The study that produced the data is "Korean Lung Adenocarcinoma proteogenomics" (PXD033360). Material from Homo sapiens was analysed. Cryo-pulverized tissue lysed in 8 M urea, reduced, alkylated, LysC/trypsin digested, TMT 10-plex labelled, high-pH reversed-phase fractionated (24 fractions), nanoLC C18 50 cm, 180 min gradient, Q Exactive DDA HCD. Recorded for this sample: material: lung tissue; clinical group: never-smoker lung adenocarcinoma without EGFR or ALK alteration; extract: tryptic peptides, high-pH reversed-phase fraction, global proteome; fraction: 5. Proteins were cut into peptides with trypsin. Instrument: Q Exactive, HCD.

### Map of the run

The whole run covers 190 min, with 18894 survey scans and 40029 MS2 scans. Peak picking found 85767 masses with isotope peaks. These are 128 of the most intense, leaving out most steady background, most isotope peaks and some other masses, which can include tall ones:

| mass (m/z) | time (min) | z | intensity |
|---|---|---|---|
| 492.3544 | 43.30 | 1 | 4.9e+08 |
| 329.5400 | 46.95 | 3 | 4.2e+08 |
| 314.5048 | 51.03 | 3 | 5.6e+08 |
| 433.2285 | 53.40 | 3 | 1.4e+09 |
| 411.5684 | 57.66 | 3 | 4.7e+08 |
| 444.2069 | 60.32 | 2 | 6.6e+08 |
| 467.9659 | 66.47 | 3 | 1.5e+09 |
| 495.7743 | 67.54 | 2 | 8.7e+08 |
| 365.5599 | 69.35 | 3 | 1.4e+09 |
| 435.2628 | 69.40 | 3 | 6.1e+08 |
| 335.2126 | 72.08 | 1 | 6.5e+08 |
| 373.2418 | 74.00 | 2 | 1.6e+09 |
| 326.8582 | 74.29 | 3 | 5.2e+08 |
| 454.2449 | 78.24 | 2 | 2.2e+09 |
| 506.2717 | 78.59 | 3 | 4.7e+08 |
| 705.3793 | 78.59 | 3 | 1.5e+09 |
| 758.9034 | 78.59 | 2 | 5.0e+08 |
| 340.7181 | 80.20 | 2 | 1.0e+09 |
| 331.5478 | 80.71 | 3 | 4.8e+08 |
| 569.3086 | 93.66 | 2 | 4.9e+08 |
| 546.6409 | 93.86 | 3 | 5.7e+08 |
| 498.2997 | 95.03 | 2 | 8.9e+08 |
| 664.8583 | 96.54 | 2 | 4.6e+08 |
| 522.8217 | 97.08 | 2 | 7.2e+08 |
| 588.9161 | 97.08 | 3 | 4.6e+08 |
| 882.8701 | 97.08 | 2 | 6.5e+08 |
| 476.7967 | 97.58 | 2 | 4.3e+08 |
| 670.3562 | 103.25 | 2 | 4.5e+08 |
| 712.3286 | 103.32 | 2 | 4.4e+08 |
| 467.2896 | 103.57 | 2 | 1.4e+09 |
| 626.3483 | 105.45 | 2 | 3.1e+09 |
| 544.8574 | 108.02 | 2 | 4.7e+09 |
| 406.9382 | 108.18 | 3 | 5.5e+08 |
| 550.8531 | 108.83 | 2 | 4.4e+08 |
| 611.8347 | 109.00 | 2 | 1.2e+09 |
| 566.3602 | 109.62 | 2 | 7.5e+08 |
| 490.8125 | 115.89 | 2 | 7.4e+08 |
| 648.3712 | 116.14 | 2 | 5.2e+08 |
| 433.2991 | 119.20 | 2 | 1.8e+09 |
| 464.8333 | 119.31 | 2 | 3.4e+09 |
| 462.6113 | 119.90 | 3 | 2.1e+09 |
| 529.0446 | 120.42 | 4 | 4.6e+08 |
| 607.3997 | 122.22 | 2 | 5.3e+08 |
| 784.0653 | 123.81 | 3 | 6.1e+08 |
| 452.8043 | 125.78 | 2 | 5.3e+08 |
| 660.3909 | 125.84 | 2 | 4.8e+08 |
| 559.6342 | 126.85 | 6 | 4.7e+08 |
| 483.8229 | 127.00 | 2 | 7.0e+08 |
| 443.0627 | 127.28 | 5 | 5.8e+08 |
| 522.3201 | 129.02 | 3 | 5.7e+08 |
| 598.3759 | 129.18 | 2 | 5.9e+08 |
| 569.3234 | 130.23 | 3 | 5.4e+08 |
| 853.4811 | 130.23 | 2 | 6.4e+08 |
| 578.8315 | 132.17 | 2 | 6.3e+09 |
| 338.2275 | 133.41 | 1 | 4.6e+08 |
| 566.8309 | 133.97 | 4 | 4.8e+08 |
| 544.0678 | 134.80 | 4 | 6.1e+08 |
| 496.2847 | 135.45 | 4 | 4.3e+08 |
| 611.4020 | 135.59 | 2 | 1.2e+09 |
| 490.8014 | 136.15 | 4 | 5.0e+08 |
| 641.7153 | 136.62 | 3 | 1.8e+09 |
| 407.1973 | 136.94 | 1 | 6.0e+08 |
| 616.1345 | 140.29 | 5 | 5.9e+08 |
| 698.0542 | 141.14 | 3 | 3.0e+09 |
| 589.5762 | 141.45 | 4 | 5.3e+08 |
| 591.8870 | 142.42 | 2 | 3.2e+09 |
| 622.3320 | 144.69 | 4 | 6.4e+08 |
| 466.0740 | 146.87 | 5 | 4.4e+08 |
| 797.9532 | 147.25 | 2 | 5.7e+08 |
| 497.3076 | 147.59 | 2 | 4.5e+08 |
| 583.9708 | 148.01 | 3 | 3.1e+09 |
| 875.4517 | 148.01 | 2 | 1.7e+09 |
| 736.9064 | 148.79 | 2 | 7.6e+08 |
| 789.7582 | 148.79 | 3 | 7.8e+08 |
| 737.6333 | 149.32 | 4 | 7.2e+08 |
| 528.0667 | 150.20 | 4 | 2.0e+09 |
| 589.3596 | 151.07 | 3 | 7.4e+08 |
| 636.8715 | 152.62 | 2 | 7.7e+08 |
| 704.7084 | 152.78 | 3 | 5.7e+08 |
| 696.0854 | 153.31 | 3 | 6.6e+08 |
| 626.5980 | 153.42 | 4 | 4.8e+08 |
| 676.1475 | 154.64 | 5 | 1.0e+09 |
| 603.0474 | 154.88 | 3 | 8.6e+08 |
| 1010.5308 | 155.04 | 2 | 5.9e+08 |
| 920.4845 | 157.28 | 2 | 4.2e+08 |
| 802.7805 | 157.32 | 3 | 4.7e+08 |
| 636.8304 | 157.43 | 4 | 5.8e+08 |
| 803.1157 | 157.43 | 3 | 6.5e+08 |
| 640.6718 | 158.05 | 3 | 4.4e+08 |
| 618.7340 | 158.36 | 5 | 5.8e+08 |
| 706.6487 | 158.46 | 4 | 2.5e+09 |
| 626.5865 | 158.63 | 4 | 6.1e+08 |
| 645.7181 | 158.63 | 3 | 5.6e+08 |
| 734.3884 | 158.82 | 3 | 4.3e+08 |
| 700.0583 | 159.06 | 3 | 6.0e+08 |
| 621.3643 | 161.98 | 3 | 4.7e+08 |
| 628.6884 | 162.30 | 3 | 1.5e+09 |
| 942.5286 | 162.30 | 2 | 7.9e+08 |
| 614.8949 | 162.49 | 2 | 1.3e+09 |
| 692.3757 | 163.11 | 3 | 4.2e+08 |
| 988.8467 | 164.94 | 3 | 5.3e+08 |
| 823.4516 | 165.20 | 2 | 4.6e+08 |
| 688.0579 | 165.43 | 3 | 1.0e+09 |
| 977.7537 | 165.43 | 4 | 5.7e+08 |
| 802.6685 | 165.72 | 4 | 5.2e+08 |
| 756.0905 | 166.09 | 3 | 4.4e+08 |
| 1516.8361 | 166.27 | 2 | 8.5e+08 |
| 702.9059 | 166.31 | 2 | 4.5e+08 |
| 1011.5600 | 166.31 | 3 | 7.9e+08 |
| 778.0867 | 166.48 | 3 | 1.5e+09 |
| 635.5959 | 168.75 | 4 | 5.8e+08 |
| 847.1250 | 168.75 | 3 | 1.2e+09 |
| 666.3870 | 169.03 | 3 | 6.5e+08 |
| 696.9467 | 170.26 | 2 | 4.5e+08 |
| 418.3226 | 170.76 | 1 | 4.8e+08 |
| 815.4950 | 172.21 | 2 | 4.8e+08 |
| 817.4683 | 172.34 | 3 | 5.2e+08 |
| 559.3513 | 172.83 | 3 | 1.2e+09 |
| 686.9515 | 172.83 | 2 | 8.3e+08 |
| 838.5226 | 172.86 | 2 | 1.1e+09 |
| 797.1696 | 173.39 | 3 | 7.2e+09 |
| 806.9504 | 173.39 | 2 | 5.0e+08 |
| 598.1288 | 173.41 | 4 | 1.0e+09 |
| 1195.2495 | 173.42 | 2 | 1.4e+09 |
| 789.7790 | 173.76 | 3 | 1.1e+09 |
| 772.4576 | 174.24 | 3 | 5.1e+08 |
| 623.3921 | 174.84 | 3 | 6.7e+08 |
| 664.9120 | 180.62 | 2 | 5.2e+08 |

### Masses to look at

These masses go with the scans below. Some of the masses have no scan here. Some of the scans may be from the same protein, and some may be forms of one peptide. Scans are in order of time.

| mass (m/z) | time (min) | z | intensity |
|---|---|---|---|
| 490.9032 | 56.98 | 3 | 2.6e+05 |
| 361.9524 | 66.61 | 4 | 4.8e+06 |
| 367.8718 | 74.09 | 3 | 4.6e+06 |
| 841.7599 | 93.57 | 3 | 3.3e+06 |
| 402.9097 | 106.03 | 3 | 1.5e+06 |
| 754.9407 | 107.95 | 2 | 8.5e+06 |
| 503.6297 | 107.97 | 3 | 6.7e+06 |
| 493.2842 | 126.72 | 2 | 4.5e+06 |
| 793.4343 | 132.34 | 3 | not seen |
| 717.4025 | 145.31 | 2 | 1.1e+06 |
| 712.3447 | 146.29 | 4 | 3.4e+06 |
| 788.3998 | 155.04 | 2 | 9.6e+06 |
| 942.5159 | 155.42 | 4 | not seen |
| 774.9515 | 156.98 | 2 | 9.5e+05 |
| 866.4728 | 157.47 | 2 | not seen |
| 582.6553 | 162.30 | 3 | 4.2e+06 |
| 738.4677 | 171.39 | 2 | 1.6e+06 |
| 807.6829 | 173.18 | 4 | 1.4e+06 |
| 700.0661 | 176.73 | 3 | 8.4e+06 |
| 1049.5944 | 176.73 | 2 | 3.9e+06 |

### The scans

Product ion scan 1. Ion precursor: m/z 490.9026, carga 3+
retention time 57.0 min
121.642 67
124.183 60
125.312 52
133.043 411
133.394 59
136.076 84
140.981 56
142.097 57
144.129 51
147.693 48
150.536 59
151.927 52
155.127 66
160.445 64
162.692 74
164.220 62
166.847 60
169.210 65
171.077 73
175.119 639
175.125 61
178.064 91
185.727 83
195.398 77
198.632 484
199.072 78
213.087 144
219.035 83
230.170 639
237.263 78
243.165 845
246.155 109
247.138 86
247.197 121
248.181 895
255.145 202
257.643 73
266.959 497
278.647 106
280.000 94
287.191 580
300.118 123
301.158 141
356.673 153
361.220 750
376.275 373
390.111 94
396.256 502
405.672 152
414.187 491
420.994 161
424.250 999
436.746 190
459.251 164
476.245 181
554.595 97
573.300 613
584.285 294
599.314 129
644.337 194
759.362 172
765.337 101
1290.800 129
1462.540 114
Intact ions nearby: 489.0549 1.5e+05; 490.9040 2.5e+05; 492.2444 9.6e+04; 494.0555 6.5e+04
Fragment ions: y1 +R at 175.119; y3 +SV at 361.220; y4 +D at 476.245; y5 +P at 573.300; y6 +A at 644.337; y7 +D at 759.362; b1 +[+229.1629]-G at 287.191; b2 +H at 424.250; b3 +C[+57.0215] at 584.285; b4++ +Q at 356.673; b5++ +D at 414.187; b5-NH3++ at 405.672; a2 at 396.256; internal PD at 213.087; internal PDS at 300.118; immonium C(cam) at 133.043; whole tag at 230.170
Likeliest peptide: [+229.1629]-GHC[+57.0215]QDAPDSVR, probability 0.99
Source protein: Sprouty-related, EVH1 domain-containing protein 2 (SPRED2, Q7Z698)

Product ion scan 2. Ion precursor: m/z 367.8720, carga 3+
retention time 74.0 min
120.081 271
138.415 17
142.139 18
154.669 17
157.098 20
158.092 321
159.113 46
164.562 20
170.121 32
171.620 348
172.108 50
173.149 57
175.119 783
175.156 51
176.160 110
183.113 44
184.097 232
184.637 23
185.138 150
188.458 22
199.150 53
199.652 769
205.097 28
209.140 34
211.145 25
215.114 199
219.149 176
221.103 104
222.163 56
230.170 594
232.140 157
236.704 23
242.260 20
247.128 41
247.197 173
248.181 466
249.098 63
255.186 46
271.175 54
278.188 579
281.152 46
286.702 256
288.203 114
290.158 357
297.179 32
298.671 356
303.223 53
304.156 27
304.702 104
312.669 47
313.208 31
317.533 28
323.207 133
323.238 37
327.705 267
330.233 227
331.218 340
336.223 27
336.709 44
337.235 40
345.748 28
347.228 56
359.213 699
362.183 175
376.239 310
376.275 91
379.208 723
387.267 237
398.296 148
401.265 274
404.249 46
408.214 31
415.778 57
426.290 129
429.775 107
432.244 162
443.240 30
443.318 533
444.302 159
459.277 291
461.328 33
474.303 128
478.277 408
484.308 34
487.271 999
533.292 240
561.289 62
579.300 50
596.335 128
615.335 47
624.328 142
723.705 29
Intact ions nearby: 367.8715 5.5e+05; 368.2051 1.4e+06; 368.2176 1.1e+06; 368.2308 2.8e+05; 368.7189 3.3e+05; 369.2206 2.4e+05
Fragment ions: y1 +R at 175.119; y2 +G at 232.140; y3 +F at 379.208; y4 +V at 478.277; y5 +H at 615.335; b1 +[+229.1629]-E at 359.213; b2 +Q at 487.271; b3 +H at 624.328; b3++ at 312.669; y1-NH3 at 158.092; y2-NH3 at 215.114; y3-NH3 at 362.183; b3-NH3++ at 304.156; a1 at 331.218; a2 at 459.277; a3 at 596.335; immonium F at 120.081; whole tag at 230.170
Likeliest peptide: [+229.1629]-EQHVFGR, probability 0.99
Source protein: Ras-interacting protein 1 (RASIP1, Q5U651)

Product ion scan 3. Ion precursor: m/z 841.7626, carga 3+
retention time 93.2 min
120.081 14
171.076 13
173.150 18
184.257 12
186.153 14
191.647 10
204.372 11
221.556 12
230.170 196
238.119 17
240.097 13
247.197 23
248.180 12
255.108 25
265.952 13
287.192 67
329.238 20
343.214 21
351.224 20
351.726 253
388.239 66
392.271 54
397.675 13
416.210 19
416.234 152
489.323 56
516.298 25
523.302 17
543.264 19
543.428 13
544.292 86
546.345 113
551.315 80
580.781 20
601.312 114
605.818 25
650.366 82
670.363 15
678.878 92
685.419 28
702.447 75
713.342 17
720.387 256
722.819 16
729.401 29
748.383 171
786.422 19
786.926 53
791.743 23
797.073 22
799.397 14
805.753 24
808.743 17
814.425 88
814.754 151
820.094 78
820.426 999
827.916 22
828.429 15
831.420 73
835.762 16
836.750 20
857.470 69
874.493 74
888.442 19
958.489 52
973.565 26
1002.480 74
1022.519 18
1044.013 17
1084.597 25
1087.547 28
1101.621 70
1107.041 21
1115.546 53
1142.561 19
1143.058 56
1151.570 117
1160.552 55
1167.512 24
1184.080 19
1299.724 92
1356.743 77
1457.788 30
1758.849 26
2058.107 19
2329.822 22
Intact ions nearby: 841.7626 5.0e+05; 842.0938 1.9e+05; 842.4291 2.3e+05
Fragment ions: y2 +P[+15.9949]K[+229.1629] at 489.323; y3 +G at 546.345; y4 +R at 702.447; y4++ at 351.726; y6 +GD at 874.493; y7 +V at 973.565; y9 +GA at 1101.621; y9++ at 551.315; y11 +PT at 1299.724; y11++ at 650.366; y12 +G at 1356.743; y12++ at 678.878; y13 +T at 1457.788; y13++ at 729.401; y14++ +N at 786.422; y16++ +M[+15.9949]G at 888.442; b1 +[+229.1629]-G at 287.192; b2 +E at 416.234; b3 +Q at 544.292; b4 +G at 601.312; b5 +F at 748.383; y4-NH3 at 685.419; y4-NH3++ at 343.214; y6-NH3 at 857.470; y9-NH3 at 1084.597; y12-NH3++ at 670.363; y13-H2O++ at 720.387; y16-NH3 at 1758.849; b6-CH4SO at 831.420; b8-CH4SO at 1002.480; b10-CH4SO at 1160.552; a2 at 388.239; a3 at 516.298; precursor-CH4SO+++ at 820.426; precursor-H2O+++ at 835.762; internal GP[+15.9949] at 171.076; immonium F at 120.081; whole tag at 230.170
Likeliest peptide: [+229.1629]-GEQGFM[+15.9949]GNTGPTGAVGDRGP[+15.9949]K[+229.1629], probability 0.90
Source protein: Collagen alpha-2(IV) chain (COL4A2, P08572)

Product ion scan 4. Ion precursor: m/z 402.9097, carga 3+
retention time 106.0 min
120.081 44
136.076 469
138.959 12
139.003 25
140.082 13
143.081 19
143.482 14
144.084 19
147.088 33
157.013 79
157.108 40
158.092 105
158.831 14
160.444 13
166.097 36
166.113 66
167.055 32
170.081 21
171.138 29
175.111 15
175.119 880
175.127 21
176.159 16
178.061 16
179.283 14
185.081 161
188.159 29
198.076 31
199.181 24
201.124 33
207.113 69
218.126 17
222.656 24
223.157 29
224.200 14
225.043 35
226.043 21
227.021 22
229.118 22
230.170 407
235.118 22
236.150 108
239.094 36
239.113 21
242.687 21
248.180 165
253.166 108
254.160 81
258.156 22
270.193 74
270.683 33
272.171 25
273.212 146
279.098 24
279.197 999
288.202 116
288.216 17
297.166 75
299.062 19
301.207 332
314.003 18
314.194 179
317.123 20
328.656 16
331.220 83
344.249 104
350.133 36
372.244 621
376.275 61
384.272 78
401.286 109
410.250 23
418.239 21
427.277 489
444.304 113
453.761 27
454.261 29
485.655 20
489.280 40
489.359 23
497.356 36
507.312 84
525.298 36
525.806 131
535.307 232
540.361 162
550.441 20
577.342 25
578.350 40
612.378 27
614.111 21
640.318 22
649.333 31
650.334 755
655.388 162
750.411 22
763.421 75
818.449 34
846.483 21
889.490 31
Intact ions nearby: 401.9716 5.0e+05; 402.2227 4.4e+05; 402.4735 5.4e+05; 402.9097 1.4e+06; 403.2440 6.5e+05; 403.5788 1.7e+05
Fragment ions: y1 +R at 175.119; y2 +R at 331.220; y2++ at 166.113; y3 +L at 444.304; y3++ at 222.656; y4++ +I at 279.197; y6++ +YD at 418.239; y7++ +A at 453.761; b1 +[+229.1629]-A at 301.207; b2 +A at 372.244; b3 +Y at 535.307; b4 +D at 650.334; b5 +I at 763.421; y1-H2O at 157.108; y1-NH3 at 158.092; y2-NH3 at 314.194; y3-NH3 at 427.277; y4-NH3 at 540.361; y4-NH3++ at 270.683; y5-NH3 at 655.388; y6-NH3 at 818.449; y7-NH3 at 889.490; a1 at 273.212; a2 at 344.249; a3 at 507.312; internal DI-CO at 201.124; internal DI at 229.118; internal LR at 270.193; internal YD at 279.098; internal AYD at 350.133; immonium Y at 136.076; whole tag at 230.170; y7++ 13C at 454.261
Likeliest peptide: [+229.1629]-AAYDILRR, probability 0.99
Source protein: XIAP-associated factor 1 (XAF1, Q6GPH4)

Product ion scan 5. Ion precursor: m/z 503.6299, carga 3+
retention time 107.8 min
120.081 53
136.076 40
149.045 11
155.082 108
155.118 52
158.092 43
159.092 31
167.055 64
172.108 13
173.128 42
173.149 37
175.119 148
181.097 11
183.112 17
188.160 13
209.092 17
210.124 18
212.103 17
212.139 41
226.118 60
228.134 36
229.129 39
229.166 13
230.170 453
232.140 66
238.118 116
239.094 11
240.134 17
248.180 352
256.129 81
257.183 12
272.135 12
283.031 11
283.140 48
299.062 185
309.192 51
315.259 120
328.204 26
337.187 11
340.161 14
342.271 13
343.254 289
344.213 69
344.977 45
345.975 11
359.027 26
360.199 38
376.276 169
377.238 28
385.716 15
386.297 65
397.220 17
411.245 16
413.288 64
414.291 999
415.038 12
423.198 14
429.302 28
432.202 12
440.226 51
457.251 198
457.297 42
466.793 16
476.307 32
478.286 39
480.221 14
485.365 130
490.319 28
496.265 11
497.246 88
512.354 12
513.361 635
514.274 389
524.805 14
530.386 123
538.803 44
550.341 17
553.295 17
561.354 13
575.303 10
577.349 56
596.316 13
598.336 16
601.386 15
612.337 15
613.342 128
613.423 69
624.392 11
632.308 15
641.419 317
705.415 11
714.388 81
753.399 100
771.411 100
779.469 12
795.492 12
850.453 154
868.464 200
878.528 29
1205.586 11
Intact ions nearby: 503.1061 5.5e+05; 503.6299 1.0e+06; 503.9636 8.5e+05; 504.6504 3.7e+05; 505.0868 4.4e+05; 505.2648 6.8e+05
Fragment ions: y1 +R at 175.119; y2 +G at 232.140; y3 +Q at 360.199; y4 +P at 457.251; y4++ at 229.129; y5 +G at 514.274; y6 +V at 613.342; y7 +T at 714.388; y8 +G at 771.411; y9 +P at 868.464; b1 +[+229.1629]-I at 343.254; b2 +A at 414.291; b3 +V at 513.361; b4 +Q at 641.419; b6 +PG at 795.492; y1-NH3 at 158.092; y4-NH3 at 440.226; y5-NH3 at 497.246; y6-NH3 at 596.316; y8-H2O at 753.399; y9-H2O at 850.453; y12-NH3++ at 575.303; b4-NH3 at 624.392; b7-H2O at 878.528; a1 at 315.259; a2 at 386.297; a3 at 485.365; a4 at 613.423; internal PG at 155.082; internal QP at 226.118; internal VQ at 228.134; internal PGT-H2O at 238.118; internal PGT at 256.129; internal QPG at 283.140; internal GPQG at 340.161; whole tag at 230.170
Likeliest peptide: [+229.1629]-IAVQPGTVGPQGR, probability 0.99
Source protein: Collagen alpha-2(IV) chain (COL4A2, P08572)

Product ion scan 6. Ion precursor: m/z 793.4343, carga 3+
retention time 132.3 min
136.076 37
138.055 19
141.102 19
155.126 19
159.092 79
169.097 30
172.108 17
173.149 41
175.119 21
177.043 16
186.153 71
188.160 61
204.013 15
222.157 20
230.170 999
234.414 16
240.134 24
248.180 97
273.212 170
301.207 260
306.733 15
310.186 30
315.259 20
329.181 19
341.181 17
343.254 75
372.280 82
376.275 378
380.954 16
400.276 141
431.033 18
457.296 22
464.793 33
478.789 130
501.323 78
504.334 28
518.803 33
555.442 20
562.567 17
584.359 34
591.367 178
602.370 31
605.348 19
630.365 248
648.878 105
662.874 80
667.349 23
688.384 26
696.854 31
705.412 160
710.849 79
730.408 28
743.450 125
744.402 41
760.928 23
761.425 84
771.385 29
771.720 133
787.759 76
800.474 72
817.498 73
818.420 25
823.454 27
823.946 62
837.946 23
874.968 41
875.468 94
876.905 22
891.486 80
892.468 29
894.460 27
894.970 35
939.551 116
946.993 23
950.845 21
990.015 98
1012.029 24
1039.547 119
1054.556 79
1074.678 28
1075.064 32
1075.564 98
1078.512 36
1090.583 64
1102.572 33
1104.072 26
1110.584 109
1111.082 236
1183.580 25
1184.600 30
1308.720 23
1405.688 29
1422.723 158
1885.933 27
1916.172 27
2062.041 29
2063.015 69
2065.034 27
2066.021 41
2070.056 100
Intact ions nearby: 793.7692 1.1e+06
Fragment ions: y1 +K[+229.1629] at 376.275; y2 +Q at 504.334; y3 +S at 591.367; y4 +N at 705.412; y5 +W at 891.486; y6 +Y at 1054.556; y10 at 1422.723; y12++ +GR at 818.420; y13++ +L at 874.968; y15++ +TE at 990.015; y16++ +V at 1039.547; b1 +[+229.1629]-A at 301.207; b2 +V at 400.276; b3 +T at 501.323; b4 +E at 630.365; b5 +L at 743.450; b6 +G at 800.474; b7++ +R at 478.789; b11++ at 662.874; b12++ +Y at 744.402; b14++ +WN at 894.460; y4-NH3 at 688.384; y10-NH3 at 1405.688; b7-NH3 at 939.551; b8-NH3++ at 518.803; a1 at 273.212; a2 at 372.280; a4 at 602.370; precursor-NH3+++ at 787.759; internal PA-CO at 141.102; internal PA at 169.097; internal PAA at 240.134; immonium Y at 136.076; immonium W at 159.092; whole tag at 230.170
Likeliest peptide: [+229.1629]-AVTELGRPAAEYWNSQK[+229.1629], probability 0.99
Source protein: HLA class II histocompatibility antigen, DP beta 1 chain (HLA-DPB1, P04440)

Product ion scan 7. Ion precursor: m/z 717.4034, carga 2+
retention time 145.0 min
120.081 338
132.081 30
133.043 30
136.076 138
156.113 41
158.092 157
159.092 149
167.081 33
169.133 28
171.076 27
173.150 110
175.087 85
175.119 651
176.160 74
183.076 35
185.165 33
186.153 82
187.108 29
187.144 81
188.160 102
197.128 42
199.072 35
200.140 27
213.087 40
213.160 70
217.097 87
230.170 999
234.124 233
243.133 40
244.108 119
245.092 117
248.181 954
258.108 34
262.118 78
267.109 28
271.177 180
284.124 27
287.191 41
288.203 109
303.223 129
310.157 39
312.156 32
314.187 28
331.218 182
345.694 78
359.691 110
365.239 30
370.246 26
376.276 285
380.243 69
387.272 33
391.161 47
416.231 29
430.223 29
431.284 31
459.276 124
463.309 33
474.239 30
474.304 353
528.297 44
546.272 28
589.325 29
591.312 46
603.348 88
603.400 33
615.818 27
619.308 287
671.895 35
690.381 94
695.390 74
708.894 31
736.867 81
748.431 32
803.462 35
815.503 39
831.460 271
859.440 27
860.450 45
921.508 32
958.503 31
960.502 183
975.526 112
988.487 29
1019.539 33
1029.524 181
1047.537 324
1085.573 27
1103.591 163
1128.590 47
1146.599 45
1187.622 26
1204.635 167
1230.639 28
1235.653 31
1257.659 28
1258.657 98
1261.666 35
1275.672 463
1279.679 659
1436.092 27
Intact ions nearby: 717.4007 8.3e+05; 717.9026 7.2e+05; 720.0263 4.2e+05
Fragment ions: y1 +R at 175.119; y2 +L at 288.203; y3 +V at 387.272; y4 +S at 474.304; y5 +E at 603.348; y7 +VL at 815.503; y8 +C[+57.0215] at 975.526; y9 +Q at 1103.591; b1 +[+229.1629]-T at 331.218; b2 +Q at 459.276; b3 +C[+57.0215] at 619.308; b5 +VL at 831.460; b6 +E at 960.502; b7 +S at 1047.537; b8 +V at 1146.599; y1-NH3 at 158.092; y2-NH3 at 271.177; y3-NH3 at 370.246; y8-NH3 at 958.503; y9-H2O at 1085.573; b7-H2O at 1029.524; b8-H2O at 1128.590; a1 at 303.223; a2 at 431.284; a3 at 591.312; a5 at 803.462; a7 at 1019.539; precursor-NH3++ at 708.894; immonium C(cam) at 133.043; whole tag at 230.170
Likeliest peptide: [+229.1629]-TQC[+57.0215]VLESVLR, probability 0.99
Source protein: Isoform 3 of Coronin-7 (CORO7, P57737-3) (or a close relative)

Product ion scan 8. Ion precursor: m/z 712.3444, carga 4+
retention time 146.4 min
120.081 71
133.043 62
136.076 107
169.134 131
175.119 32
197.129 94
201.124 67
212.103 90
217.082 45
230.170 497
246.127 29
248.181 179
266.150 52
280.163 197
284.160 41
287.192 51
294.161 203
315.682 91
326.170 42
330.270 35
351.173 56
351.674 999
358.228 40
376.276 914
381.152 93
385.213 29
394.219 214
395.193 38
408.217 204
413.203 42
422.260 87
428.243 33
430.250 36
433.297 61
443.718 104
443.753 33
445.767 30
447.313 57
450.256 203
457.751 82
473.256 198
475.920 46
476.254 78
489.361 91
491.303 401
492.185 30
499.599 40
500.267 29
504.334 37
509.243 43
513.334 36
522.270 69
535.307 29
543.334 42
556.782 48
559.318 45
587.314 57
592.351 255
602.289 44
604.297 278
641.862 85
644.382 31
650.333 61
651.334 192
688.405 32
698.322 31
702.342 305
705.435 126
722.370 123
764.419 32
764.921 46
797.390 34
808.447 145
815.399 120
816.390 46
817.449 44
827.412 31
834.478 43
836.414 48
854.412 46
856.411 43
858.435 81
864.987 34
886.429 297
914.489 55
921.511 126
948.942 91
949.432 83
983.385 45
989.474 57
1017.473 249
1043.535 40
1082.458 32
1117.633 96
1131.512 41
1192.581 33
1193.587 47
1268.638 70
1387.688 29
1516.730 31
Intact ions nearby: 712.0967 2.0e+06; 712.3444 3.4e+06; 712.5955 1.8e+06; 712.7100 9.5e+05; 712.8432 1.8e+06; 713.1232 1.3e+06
Fragment ions: y1 +K[+229.1629] at 376.276; y2 +D at 491.303; y3 +C[+57.0215] at 651.334; y3++ at 326.170; y4 +A at 722.370; y5 +N at 836.414; y9 at 1192.581; b1 +[+229.1629]-G at 287.192; b2 +Y at 450.256; b3 +H at 587.314; b3++ at 294.161; b4 +D at 702.342; b4++ at 351.674; b5++ +I at 408.217; b6 +V at 914.489; b6++ at 457.751; b7 +E at 1043.535; b7++ at 522.270; b8++ +C[+57.0215] at 602.289; b10 +LA at 1387.688; b11 +E at 1516.730; b15++ at 948.942; a2 at 422.260; a3 at 559.318; internal HGAD at 381.152; immonium C(cam) at 133.043; immonium Y at 136.076; whole tag at 230.170; y9 13C at 1193.587
Likeliest peptide: [+229.1629]-GYHDIVEC[+57.0215]LAEHGADLNAC[+57.0215]DK[+229.1629] selected as M+1, probability 0.95
Source protein: Death-associated protein kinase 1 (DAPK1, P53355)

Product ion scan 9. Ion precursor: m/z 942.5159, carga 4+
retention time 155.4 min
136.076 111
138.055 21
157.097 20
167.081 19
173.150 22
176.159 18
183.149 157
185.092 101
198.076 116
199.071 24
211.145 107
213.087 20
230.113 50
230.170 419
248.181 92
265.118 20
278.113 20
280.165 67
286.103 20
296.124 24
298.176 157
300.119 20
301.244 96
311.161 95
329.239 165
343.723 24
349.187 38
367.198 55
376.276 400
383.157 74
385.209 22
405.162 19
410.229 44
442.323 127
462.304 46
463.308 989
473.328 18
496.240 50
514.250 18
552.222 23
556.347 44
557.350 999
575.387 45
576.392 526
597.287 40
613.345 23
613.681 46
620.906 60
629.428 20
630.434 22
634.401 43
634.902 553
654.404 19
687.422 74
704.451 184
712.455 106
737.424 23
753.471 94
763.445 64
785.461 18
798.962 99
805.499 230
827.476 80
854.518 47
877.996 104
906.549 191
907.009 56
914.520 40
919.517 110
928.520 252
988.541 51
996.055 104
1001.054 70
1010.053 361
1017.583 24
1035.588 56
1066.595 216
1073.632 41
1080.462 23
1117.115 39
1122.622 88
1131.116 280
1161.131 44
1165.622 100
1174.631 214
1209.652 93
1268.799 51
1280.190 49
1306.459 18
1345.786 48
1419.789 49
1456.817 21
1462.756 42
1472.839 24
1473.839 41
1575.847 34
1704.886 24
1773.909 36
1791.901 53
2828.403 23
Fragment ions: y1 +K[+229.1629] at 376.276; y2 +S at 463.308; y3 +L at 576.392; y4 +Q at 704.451; y5 +T at 805.499; y6 +T at 906.549; y7 +E at 1035.588; y8 +S at 1122.622; y9 +S at 1209.652; y11 +PL at 1419.789; b1 +[+229.1629]-V at 329.239; b2 +I at 442.323; b3 +D at 557.350; b4 +P at 654.404; b5 +V at 753.471; b6 +T at 854.518; b8 +GK[+229.1629] at 1268.799; b8++ at 634.902; b10++ +PC[+57.0215] at 763.445; b11++ +A at 798.962; b12++ +G at 827.476; b13++ +T at 877.996; b14++ +T at 928.520; b15++ +Y at 1010.053; b16++ +L at 1066.595; b17++ +E at 1131.116; b18++ +S at 1174.631; y4-NH3 at 687.422; y4-H2O++ at 343.723; y7-H2O at 1017.583; b14-H2O++ at 919.517; b15-H2O++ at 1001.054; b18-H2O++ at 1165.622; a1 at 301.244; internal SP-CO at 157.097; internal SP-H2O at 167.081; internal PL-CO at 183.149; internal SP at 185.092; internal PL at 211.145; internal DP at 213.087; internal TQ at 230.113; internal TY at 265.118; internal PVT-H2O at 280.165; internal PVT at 298.176; internal SPLS at 385.209; internal SSET at 405.162; internal PLSSE at 514.250; internal PVTGK[+229.1629] at 712.455; immonium Y at 136.076; whole tag at 230.170
Likeliest peptide: [+229.1629]-VIDPVTGK[+229.1629]PC[+57.0215]AGTTYLESPLSSETTQLSK[+229.1629], probability 0.99
Source protein: Small ribosomal subunit protein uS17m (MRPS17, Q9Y2R5)

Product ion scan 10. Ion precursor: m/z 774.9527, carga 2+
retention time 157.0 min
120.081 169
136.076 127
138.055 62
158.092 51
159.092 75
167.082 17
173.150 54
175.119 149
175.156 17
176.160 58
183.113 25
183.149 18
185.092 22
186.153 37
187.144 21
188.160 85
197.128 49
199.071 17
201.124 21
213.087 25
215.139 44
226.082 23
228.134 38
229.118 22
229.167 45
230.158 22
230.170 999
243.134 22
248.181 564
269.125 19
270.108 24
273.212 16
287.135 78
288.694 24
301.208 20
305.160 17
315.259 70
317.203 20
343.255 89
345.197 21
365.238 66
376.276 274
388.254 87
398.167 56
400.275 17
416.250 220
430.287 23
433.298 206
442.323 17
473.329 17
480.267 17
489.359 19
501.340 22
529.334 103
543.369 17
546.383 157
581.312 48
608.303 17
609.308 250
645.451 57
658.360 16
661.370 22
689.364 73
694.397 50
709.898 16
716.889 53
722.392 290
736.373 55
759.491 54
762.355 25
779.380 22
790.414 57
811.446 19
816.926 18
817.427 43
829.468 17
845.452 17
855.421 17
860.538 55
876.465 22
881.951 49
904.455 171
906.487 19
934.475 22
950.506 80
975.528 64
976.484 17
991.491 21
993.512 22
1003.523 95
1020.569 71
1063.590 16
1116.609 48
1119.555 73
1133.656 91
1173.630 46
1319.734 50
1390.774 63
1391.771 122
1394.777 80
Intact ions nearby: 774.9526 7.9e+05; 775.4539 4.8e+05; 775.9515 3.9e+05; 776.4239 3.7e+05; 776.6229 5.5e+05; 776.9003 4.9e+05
Fragment ions: y1 +K[+229.1629] at 376.276; y2 +G at 433.298; y3 +L at 546.383; y4 +V at 645.451; y5 +N at 759.491; y6 +T at 860.538; y7 +C[+57.0215] at 1020.569; y8 +L at 1133.656; b1 +[+229.1629]-W at 416.250; b2 +L at 529.334; b3 +C[+57.0215] at 689.364; b4 +T at 790.414; b5 +N at 904.455; b6 +V at 1003.523; b7 +L at 1116.609; b8 +G at 1173.630; a1 at 388.254; a2 at 501.340; a3 at 661.370; a5 at 876.465; a6 at 975.528; immonium W at 159.092; whole tag at 230.170
Likeliest peptide: [+229.1629]-WLC[+57.0215]TNVLGK[+229.1629], probability 0.99
Source protein: Death-associated protein kinase 1 (DAPK1, P53355)

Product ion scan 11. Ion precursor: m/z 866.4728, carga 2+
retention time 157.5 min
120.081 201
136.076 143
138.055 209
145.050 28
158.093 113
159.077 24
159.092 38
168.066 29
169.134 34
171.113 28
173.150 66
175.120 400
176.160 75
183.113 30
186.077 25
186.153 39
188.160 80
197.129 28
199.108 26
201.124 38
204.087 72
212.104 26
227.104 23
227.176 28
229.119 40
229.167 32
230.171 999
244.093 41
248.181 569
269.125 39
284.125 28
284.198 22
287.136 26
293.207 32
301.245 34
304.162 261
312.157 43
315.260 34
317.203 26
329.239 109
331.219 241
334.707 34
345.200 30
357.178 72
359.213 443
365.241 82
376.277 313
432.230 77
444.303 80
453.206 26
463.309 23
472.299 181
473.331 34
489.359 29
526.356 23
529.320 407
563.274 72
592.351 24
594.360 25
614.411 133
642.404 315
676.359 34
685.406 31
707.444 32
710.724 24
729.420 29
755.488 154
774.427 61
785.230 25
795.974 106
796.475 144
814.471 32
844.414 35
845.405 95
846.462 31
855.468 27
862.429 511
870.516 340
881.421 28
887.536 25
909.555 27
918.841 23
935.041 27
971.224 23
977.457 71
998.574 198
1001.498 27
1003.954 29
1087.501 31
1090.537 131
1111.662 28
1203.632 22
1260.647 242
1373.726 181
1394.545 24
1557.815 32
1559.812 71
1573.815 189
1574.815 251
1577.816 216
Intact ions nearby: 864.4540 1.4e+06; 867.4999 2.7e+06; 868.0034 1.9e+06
Fragment ions: y1 +R at 175.120; y2 +E at 304.162; y7 at 862.429; y8 +D at 977.457; y9 +L at 1090.537; y10 +I at 1203.632; y11 +G at 1260.647; y12 +L at 1373.726; b1 +[+229.1629]-E at 359.213; b2 +L at 472.299; b3 +G at 529.320; b4 +I at 642.404; b5 +L at 755.488; b6 +D at 870.516; b7 +Q at 998.574; b8 +L at 1111.662; b12 at 1557.815; y1-NH3 at 158.093; y2-NH3 at 287.136; y7-H2O at 844.414; y7-NH3 at 845.405; a1 at 331.219; a2 at 444.303; a4 at 614.411; internal LG at 171.113; internal LS-H2O at 183.113; internal LS at 201.124; internal IL at 227.176; internal LD at 229.119; internal DQ at 244.093; internal LGI at 284.198; internal LDQ at 357.178; whole tag at 230.171
Likeliest peptide: [+229.1629]-ELGILDQLSTEER, probability 0.99
Source protein: Rho guanine nucleotide exchange factor 16 (ARHGEF16, Q5VV41)

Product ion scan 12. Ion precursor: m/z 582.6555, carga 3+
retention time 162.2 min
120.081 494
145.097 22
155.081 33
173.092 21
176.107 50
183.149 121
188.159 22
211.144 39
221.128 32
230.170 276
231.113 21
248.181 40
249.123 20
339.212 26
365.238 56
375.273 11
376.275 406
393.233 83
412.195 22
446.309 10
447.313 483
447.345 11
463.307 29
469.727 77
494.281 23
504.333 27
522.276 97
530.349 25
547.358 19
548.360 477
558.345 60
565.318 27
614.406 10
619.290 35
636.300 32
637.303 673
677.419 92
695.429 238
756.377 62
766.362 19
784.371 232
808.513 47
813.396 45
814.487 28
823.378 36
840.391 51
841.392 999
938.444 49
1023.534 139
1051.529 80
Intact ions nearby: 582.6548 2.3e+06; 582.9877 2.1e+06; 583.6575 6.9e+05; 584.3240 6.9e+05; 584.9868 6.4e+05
Fragment ions: y1 +K[+229.1629] at 376.275; y2 +A at 447.313; y3 +T at 548.360; y4 +F at 695.429; y5 +L at 808.513; b1 +[+229.1629]-Y at 393.233; b2 +E at 522.276; b3 +D at 637.303; b4 +F at 784.371; b5 +G at 841.392; b6 +P at 938.444; b7 +L at 1051.529; y3-H2O at 530.349; y4-H2O at 677.419; y4-H2O++ at 339.212; b3-H2O at 619.290; b4-H2O at 766.362; b5-H2O at 823.378; a1 at 365.238; a2 at 494.281; a4 at 756.377; a5 at 813.396; a7 at 1023.534; internal TA-CO at 145.097; internal GP at 155.081; internal TA at 173.092; internal PL-CO at 183.149; internal PL at 211.144; internal FT-CO at 221.128; internal FT-H2O at 231.113; internal FT at 249.123; immonium F at 120.081; whole tag at 230.170
Likeliest peptide: [+229.1629]-YEDFGPLFTAK[+229.1629], probability 0.99
Source protein: Plasma alpha-L-fucosidase (FUCA2, Q9BTY2)

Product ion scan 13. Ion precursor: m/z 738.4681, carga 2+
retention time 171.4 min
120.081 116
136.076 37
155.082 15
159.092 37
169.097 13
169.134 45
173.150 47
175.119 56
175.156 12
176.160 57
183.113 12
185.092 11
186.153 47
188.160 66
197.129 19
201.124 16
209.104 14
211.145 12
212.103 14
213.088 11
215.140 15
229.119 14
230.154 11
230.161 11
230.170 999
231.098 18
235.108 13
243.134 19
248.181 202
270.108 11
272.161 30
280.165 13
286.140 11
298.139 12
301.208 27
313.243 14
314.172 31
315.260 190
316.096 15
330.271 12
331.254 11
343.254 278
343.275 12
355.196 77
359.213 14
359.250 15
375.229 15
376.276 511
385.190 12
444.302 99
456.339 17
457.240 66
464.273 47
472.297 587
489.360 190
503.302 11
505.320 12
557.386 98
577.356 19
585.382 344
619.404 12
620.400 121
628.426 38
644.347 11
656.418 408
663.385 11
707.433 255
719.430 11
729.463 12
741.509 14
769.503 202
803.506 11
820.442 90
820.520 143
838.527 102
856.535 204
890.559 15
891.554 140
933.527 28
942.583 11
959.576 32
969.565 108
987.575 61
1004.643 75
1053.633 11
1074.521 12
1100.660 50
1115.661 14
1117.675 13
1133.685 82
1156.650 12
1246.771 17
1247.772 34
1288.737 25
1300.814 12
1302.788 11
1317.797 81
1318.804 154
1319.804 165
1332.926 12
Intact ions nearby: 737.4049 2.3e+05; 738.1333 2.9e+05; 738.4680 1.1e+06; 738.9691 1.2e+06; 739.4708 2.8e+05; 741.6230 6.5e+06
Fragment ions: y1 +K[+229.1629] at 376.276; y2 +I at 489.360; y3 +M at 620.400; y4 +S at 707.433; y5 +L at 820.520; y6 +A at 891.554; y7 +L at 1004.643; y8 +E at 1133.685; b1 +[+229.1629]-L at 343.254; b2 +E at 472.297; b3 +L at 585.382; b4 +A at 656.418; b5 +L at 769.503; b6 +S at 856.535; b7 +M at 987.575; b8 +I at 1100.660; y1-NH3 at 359.250; y8-H2O at 1115.661; b6-H2O at 838.527; b7-H2O at 969.565; a1 at 315.260; a2 at 444.302; a3 at 557.386; a4 at 628.426; a5 at 741.509; a7 at 959.576; precursor-H2O++ at 729.463; internal LS-H2O at 183.113; internal LS at 201.124; internal EL-CO at 215.140; internal EL at 243.134; internal ALS at 272.161; internal ELA at 314.172; whole tag at 230.170
Likeliest peptide: [+229.1629]-LELALSMIK[+229.1629], probability 0.99
Source protein: Isoform 2 of Myomegalin (PDE4DIP, Q5VU43-2) (or a close relative)

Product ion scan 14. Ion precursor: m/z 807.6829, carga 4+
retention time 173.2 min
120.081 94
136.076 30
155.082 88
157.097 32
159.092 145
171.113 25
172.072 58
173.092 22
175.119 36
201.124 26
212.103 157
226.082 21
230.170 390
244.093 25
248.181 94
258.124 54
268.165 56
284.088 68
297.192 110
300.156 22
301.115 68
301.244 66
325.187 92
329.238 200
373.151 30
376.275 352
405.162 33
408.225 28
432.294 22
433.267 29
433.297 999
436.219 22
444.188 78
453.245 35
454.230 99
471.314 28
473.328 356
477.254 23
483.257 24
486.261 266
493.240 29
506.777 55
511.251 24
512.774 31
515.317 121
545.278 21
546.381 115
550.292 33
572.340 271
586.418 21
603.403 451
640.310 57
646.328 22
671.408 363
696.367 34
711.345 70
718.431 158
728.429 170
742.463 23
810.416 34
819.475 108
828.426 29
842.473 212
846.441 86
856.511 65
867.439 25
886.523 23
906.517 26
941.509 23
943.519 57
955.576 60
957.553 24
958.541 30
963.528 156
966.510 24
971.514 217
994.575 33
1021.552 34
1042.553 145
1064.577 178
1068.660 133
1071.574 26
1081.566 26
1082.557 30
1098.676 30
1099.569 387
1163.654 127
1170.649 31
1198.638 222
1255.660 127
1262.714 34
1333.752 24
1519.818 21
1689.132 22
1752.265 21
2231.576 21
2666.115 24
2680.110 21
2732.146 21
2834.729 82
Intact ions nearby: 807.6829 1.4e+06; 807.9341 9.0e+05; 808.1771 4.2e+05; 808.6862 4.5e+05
Fragment ions: y1 +K[+229.1629] at 376.275; y2 +G at 433.297; y3 +I at 546.381; y4 +G at 603.403; y5 +D at 718.431; y6 +T at 819.475; y7 +S at 906.517; y8 +G at 963.528; y9 +T at 1064.577; y10 +V at 1163.654; y11 +V at 1262.714; y12 +A at 1333.752; y13 +W at 1519.818; b1 +[+229.1629]-V at 329.238; b2 +W at 515.317; b3 +G at 572.340; b4 +V at 671.408; b5 +G at 728.429; b6 +N at 842.473; b7 +E at 971.514; b8 +A at 1042.553; b9 +G at 1099.569; b10 +V at 1198.638; b11 +G at 1255.660; b9-H2O at 1081.566; a1 at 301.244; a7 at 943.519; a9 at 1071.574; a10 at 1170.649; internal GP at 155.082; internal GV at 157.097; internal GL at 171.113; internal GN at 172.072; internal VT at 201.124; internal GPG at 212.103; internal NE-H2O at 226.082; internal NE at 244.093; internal WA at 258.124; internal PGL at 268.165; internal LGE at 300.156; internal GNE at 301.115; internal GPGL at 325.187; internal GEW at 373.151; internal GEWA at 444.188; internal PGLGE at 454.230; internal PGLGEW at 640.310; immonium W at 159.092; whole tag at 230.170
Likeliest peptide: [+229.1629]-VWGVGNEAGVGPGLGEWAVVTGSTDGIGK[+229.1629], probability 0.99
Source protein: Very-long-chain 3-oxoacyl-CoA reductase (HSD17B12, Q53GQ0)

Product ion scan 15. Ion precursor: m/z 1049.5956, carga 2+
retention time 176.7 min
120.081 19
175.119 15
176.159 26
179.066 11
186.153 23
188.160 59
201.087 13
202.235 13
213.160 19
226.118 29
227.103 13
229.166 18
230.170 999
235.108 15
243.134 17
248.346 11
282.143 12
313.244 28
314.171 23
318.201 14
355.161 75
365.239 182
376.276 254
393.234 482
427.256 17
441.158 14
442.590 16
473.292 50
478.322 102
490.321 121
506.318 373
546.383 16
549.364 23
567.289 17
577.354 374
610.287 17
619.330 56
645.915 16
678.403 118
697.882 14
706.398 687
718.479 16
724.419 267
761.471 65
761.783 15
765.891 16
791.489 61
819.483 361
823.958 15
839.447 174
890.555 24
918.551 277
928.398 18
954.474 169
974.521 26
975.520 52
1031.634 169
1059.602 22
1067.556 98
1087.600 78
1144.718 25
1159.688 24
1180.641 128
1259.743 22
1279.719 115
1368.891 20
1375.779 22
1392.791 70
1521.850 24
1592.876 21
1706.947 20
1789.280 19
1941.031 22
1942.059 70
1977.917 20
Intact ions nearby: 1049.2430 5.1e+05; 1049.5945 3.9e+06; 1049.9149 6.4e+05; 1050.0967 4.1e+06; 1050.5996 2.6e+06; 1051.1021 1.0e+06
Fragment ions: y1 +K[+229.1629] at 376.276; y2 +N at 490.321; y4 +FS at 724.419; y5 +D at 839.447; y6 +D at 954.474; y7 +I at 1067.556; y8 +L at 1180.641; y9 +V at 1279.719; y10 +I at 1392.791; y12 +AE at 1592.876; b1 +[+229.1629]-Y at 393.234; b2 +L at 506.318; b3 +A at 577.354; b4 +E at 706.398; b5 +I at 819.483; b6 +V at 918.551; b7 +L at 1031.634; b8 +I at 1144.718; b9 +D at 1259.743; b11 +DF at 1521.850; y2-NH3 at 473.292; y10-NH3 at 1375.779; a1 at 365.239; a2 at 478.322; a3 at 549.364; a4 at 678.403; a5 at 791.489; a6 at 890.555; internal AE at 201.087; internal IV at 213.160; internal FS at 235.108; internal EI at 243.134; internal LAE at 314.171; internal LAEI at 427.256; immonium F at 120.081; whole tag at 230.170
Likeliest peptide: [+229.1629]-YLAEIVLIDDFSNK[+229.1629], probability 0.99
Source protein: N-acetylgalactosaminyltransferase 7 (GALNT7, Q86SF2)

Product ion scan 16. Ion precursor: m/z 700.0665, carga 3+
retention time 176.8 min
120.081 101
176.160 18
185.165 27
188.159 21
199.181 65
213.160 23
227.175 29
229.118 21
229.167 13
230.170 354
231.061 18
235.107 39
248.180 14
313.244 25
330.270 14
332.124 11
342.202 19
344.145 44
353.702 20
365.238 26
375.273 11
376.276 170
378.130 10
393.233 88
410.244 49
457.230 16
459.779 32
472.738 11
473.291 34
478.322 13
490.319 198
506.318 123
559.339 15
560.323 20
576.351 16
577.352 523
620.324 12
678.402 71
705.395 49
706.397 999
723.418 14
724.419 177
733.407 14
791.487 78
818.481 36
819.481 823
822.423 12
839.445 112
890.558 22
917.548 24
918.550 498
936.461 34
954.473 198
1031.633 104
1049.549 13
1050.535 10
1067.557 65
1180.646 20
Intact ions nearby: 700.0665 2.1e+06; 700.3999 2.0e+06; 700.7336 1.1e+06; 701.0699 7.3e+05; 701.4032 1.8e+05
The same neutral mass as scan 15, in a different charge state and at about the same time. Shared peaks include that scan's b7, y1, y2, y4, y5, y6, y7 and y8.
Fragment ions: y1 +K[+229.1629] at 376.276; y2 +N at 490.319; y4 +FS at 724.419; y5 +D at 839.445; y6 +D at 954.473; y7 +I at 1067.557; y8 +L at 1180.646; b1 +[+229.1629]-Y at 393.233; b2 +L at 506.318; b3 +A at 577.352; b4 +E at 706.397; b5 +I at 819.481; b6 +V at 918.550; b7 +L at 1031.633; y2-NH3 at 473.291; y3-NH3 at 560.323; y5-NH3 at 822.423; y6-H2O at 936.461; y7-H2O at 1049.549; y7-NH3 at 1050.535; b3-H2O at 559.339; a1 at 365.238; a2 at 478.322; a4 at 678.402; a5 at 791.487; a6 at 890.558; internal IV-CO at 185.165; internal LI-CO at 199.181; internal IV at 213.160; internal LI at 227.175; internal ID at 229.118; internal DD at 231.061; internal FS at 235.107; internal EIV at 342.202; internal IDD at 344.145; internal DDF at 378.130; internal LIDD at 457.230; immonium F at 120.081; whole tag at 230.170
Likeliest peptide: [+229.1629]-YLAEIVLIDDFSNK[+229.1629], probability 0.99
Source protein: N-acetylgalactosaminyltransferase 7 (GALNT7, Q86SF2)

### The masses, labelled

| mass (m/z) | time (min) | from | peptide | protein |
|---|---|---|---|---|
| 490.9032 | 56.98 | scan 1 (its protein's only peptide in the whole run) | [+229.1629]-GHC[+57.0215]QDAPDSVR | SPRED2 (rests on one peptide) |
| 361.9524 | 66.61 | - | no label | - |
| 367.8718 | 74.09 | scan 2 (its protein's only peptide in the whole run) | [+229.1629]-EQHVFGR | RASIP1 (rests on one peptide) |
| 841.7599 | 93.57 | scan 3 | [+229.1629]-GEQGFM[+15.9949]GNTGPTGAVGDRGP[+15.9949]K[+229.1629] | COL4A2 |
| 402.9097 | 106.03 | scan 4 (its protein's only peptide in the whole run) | [+229.1629]-AAYDILRR | XAF1 (rests on one peptide) |
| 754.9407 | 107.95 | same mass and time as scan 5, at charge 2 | [+229.1629]-IAVQPGTVGPQGR | COL4A2 |
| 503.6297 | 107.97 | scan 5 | [+229.1629]-IAVQPGTVGPQGR | COL4A2 |
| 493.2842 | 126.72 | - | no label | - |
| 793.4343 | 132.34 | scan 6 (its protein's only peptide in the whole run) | [+229.1629]-AVTELGRPAAEYWNSQK[+229.1629] | HLA-DPB1 (rests on one peptide) |
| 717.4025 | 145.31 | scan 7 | [+229.1629]-TQC[+57.0215]VLESVLR | CORO7 (or a close relative) |
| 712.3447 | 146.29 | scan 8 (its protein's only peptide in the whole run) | [+229.1629]-GYHDIVEC[+57.0215]LAEHGADLNAC[+57.0215]DK[+229.1629] selected as M+1 | DAPK1 (rests on one peptide) |
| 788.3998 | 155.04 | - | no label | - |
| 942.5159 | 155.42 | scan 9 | [+229.1629]-VIDPVTGK[+229.1629]PC[+57.0215]AGTTYLESPLSSETTQLSK[+229.1629] | MRPS17 |
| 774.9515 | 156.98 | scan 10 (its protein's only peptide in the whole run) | [+229.1629]-WLC[+57.0215]TNVLGK[+229.1629] | DAPK1 (rests on one peptide) |
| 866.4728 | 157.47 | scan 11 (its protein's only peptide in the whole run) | [+229.1629]-ELGILDQLSTEER | ARHGEF16 (rests on one peptide) |
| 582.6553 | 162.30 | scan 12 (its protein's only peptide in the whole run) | [+229.1629]-YEDFGPLFTAK[+229.1629] | FUCA2 (rests on one peptide) |
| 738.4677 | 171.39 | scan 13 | [+229.1629]-LELALSMIK[+229.1629] | PDE4DIP (or a close relative) |
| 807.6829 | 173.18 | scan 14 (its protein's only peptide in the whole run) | [+229.1629]-VWGVGNEAGVGPGLGEWAVVTGSTDGIGK[+229.1629] | HSD17B12 (rests on one peptide) |
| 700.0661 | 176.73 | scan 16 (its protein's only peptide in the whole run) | [+229.1629]-YLAEIVLIDDFSNK[+229.1629] | GALNT7 (rests on one peptide) |
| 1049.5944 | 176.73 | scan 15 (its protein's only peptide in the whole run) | [+229.1629]-YLAEIVLIDDFSNK[+229.1629] | GALNT7 (rests on one peptide) |

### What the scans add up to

- Scans 3 and 5: 2 peptides of Collagen alpha-2(IV) chain (COL4A2, P08572). These scans cover residues 1350-1370 and 1397-1409 of its 1712 residues.
- Scans 8 and 10: 2 peptides of Death-associated protein kinase 1 (DAPK1, P53355). These scans cover residues 522-542 and 1039-1047 of its 1430 residues.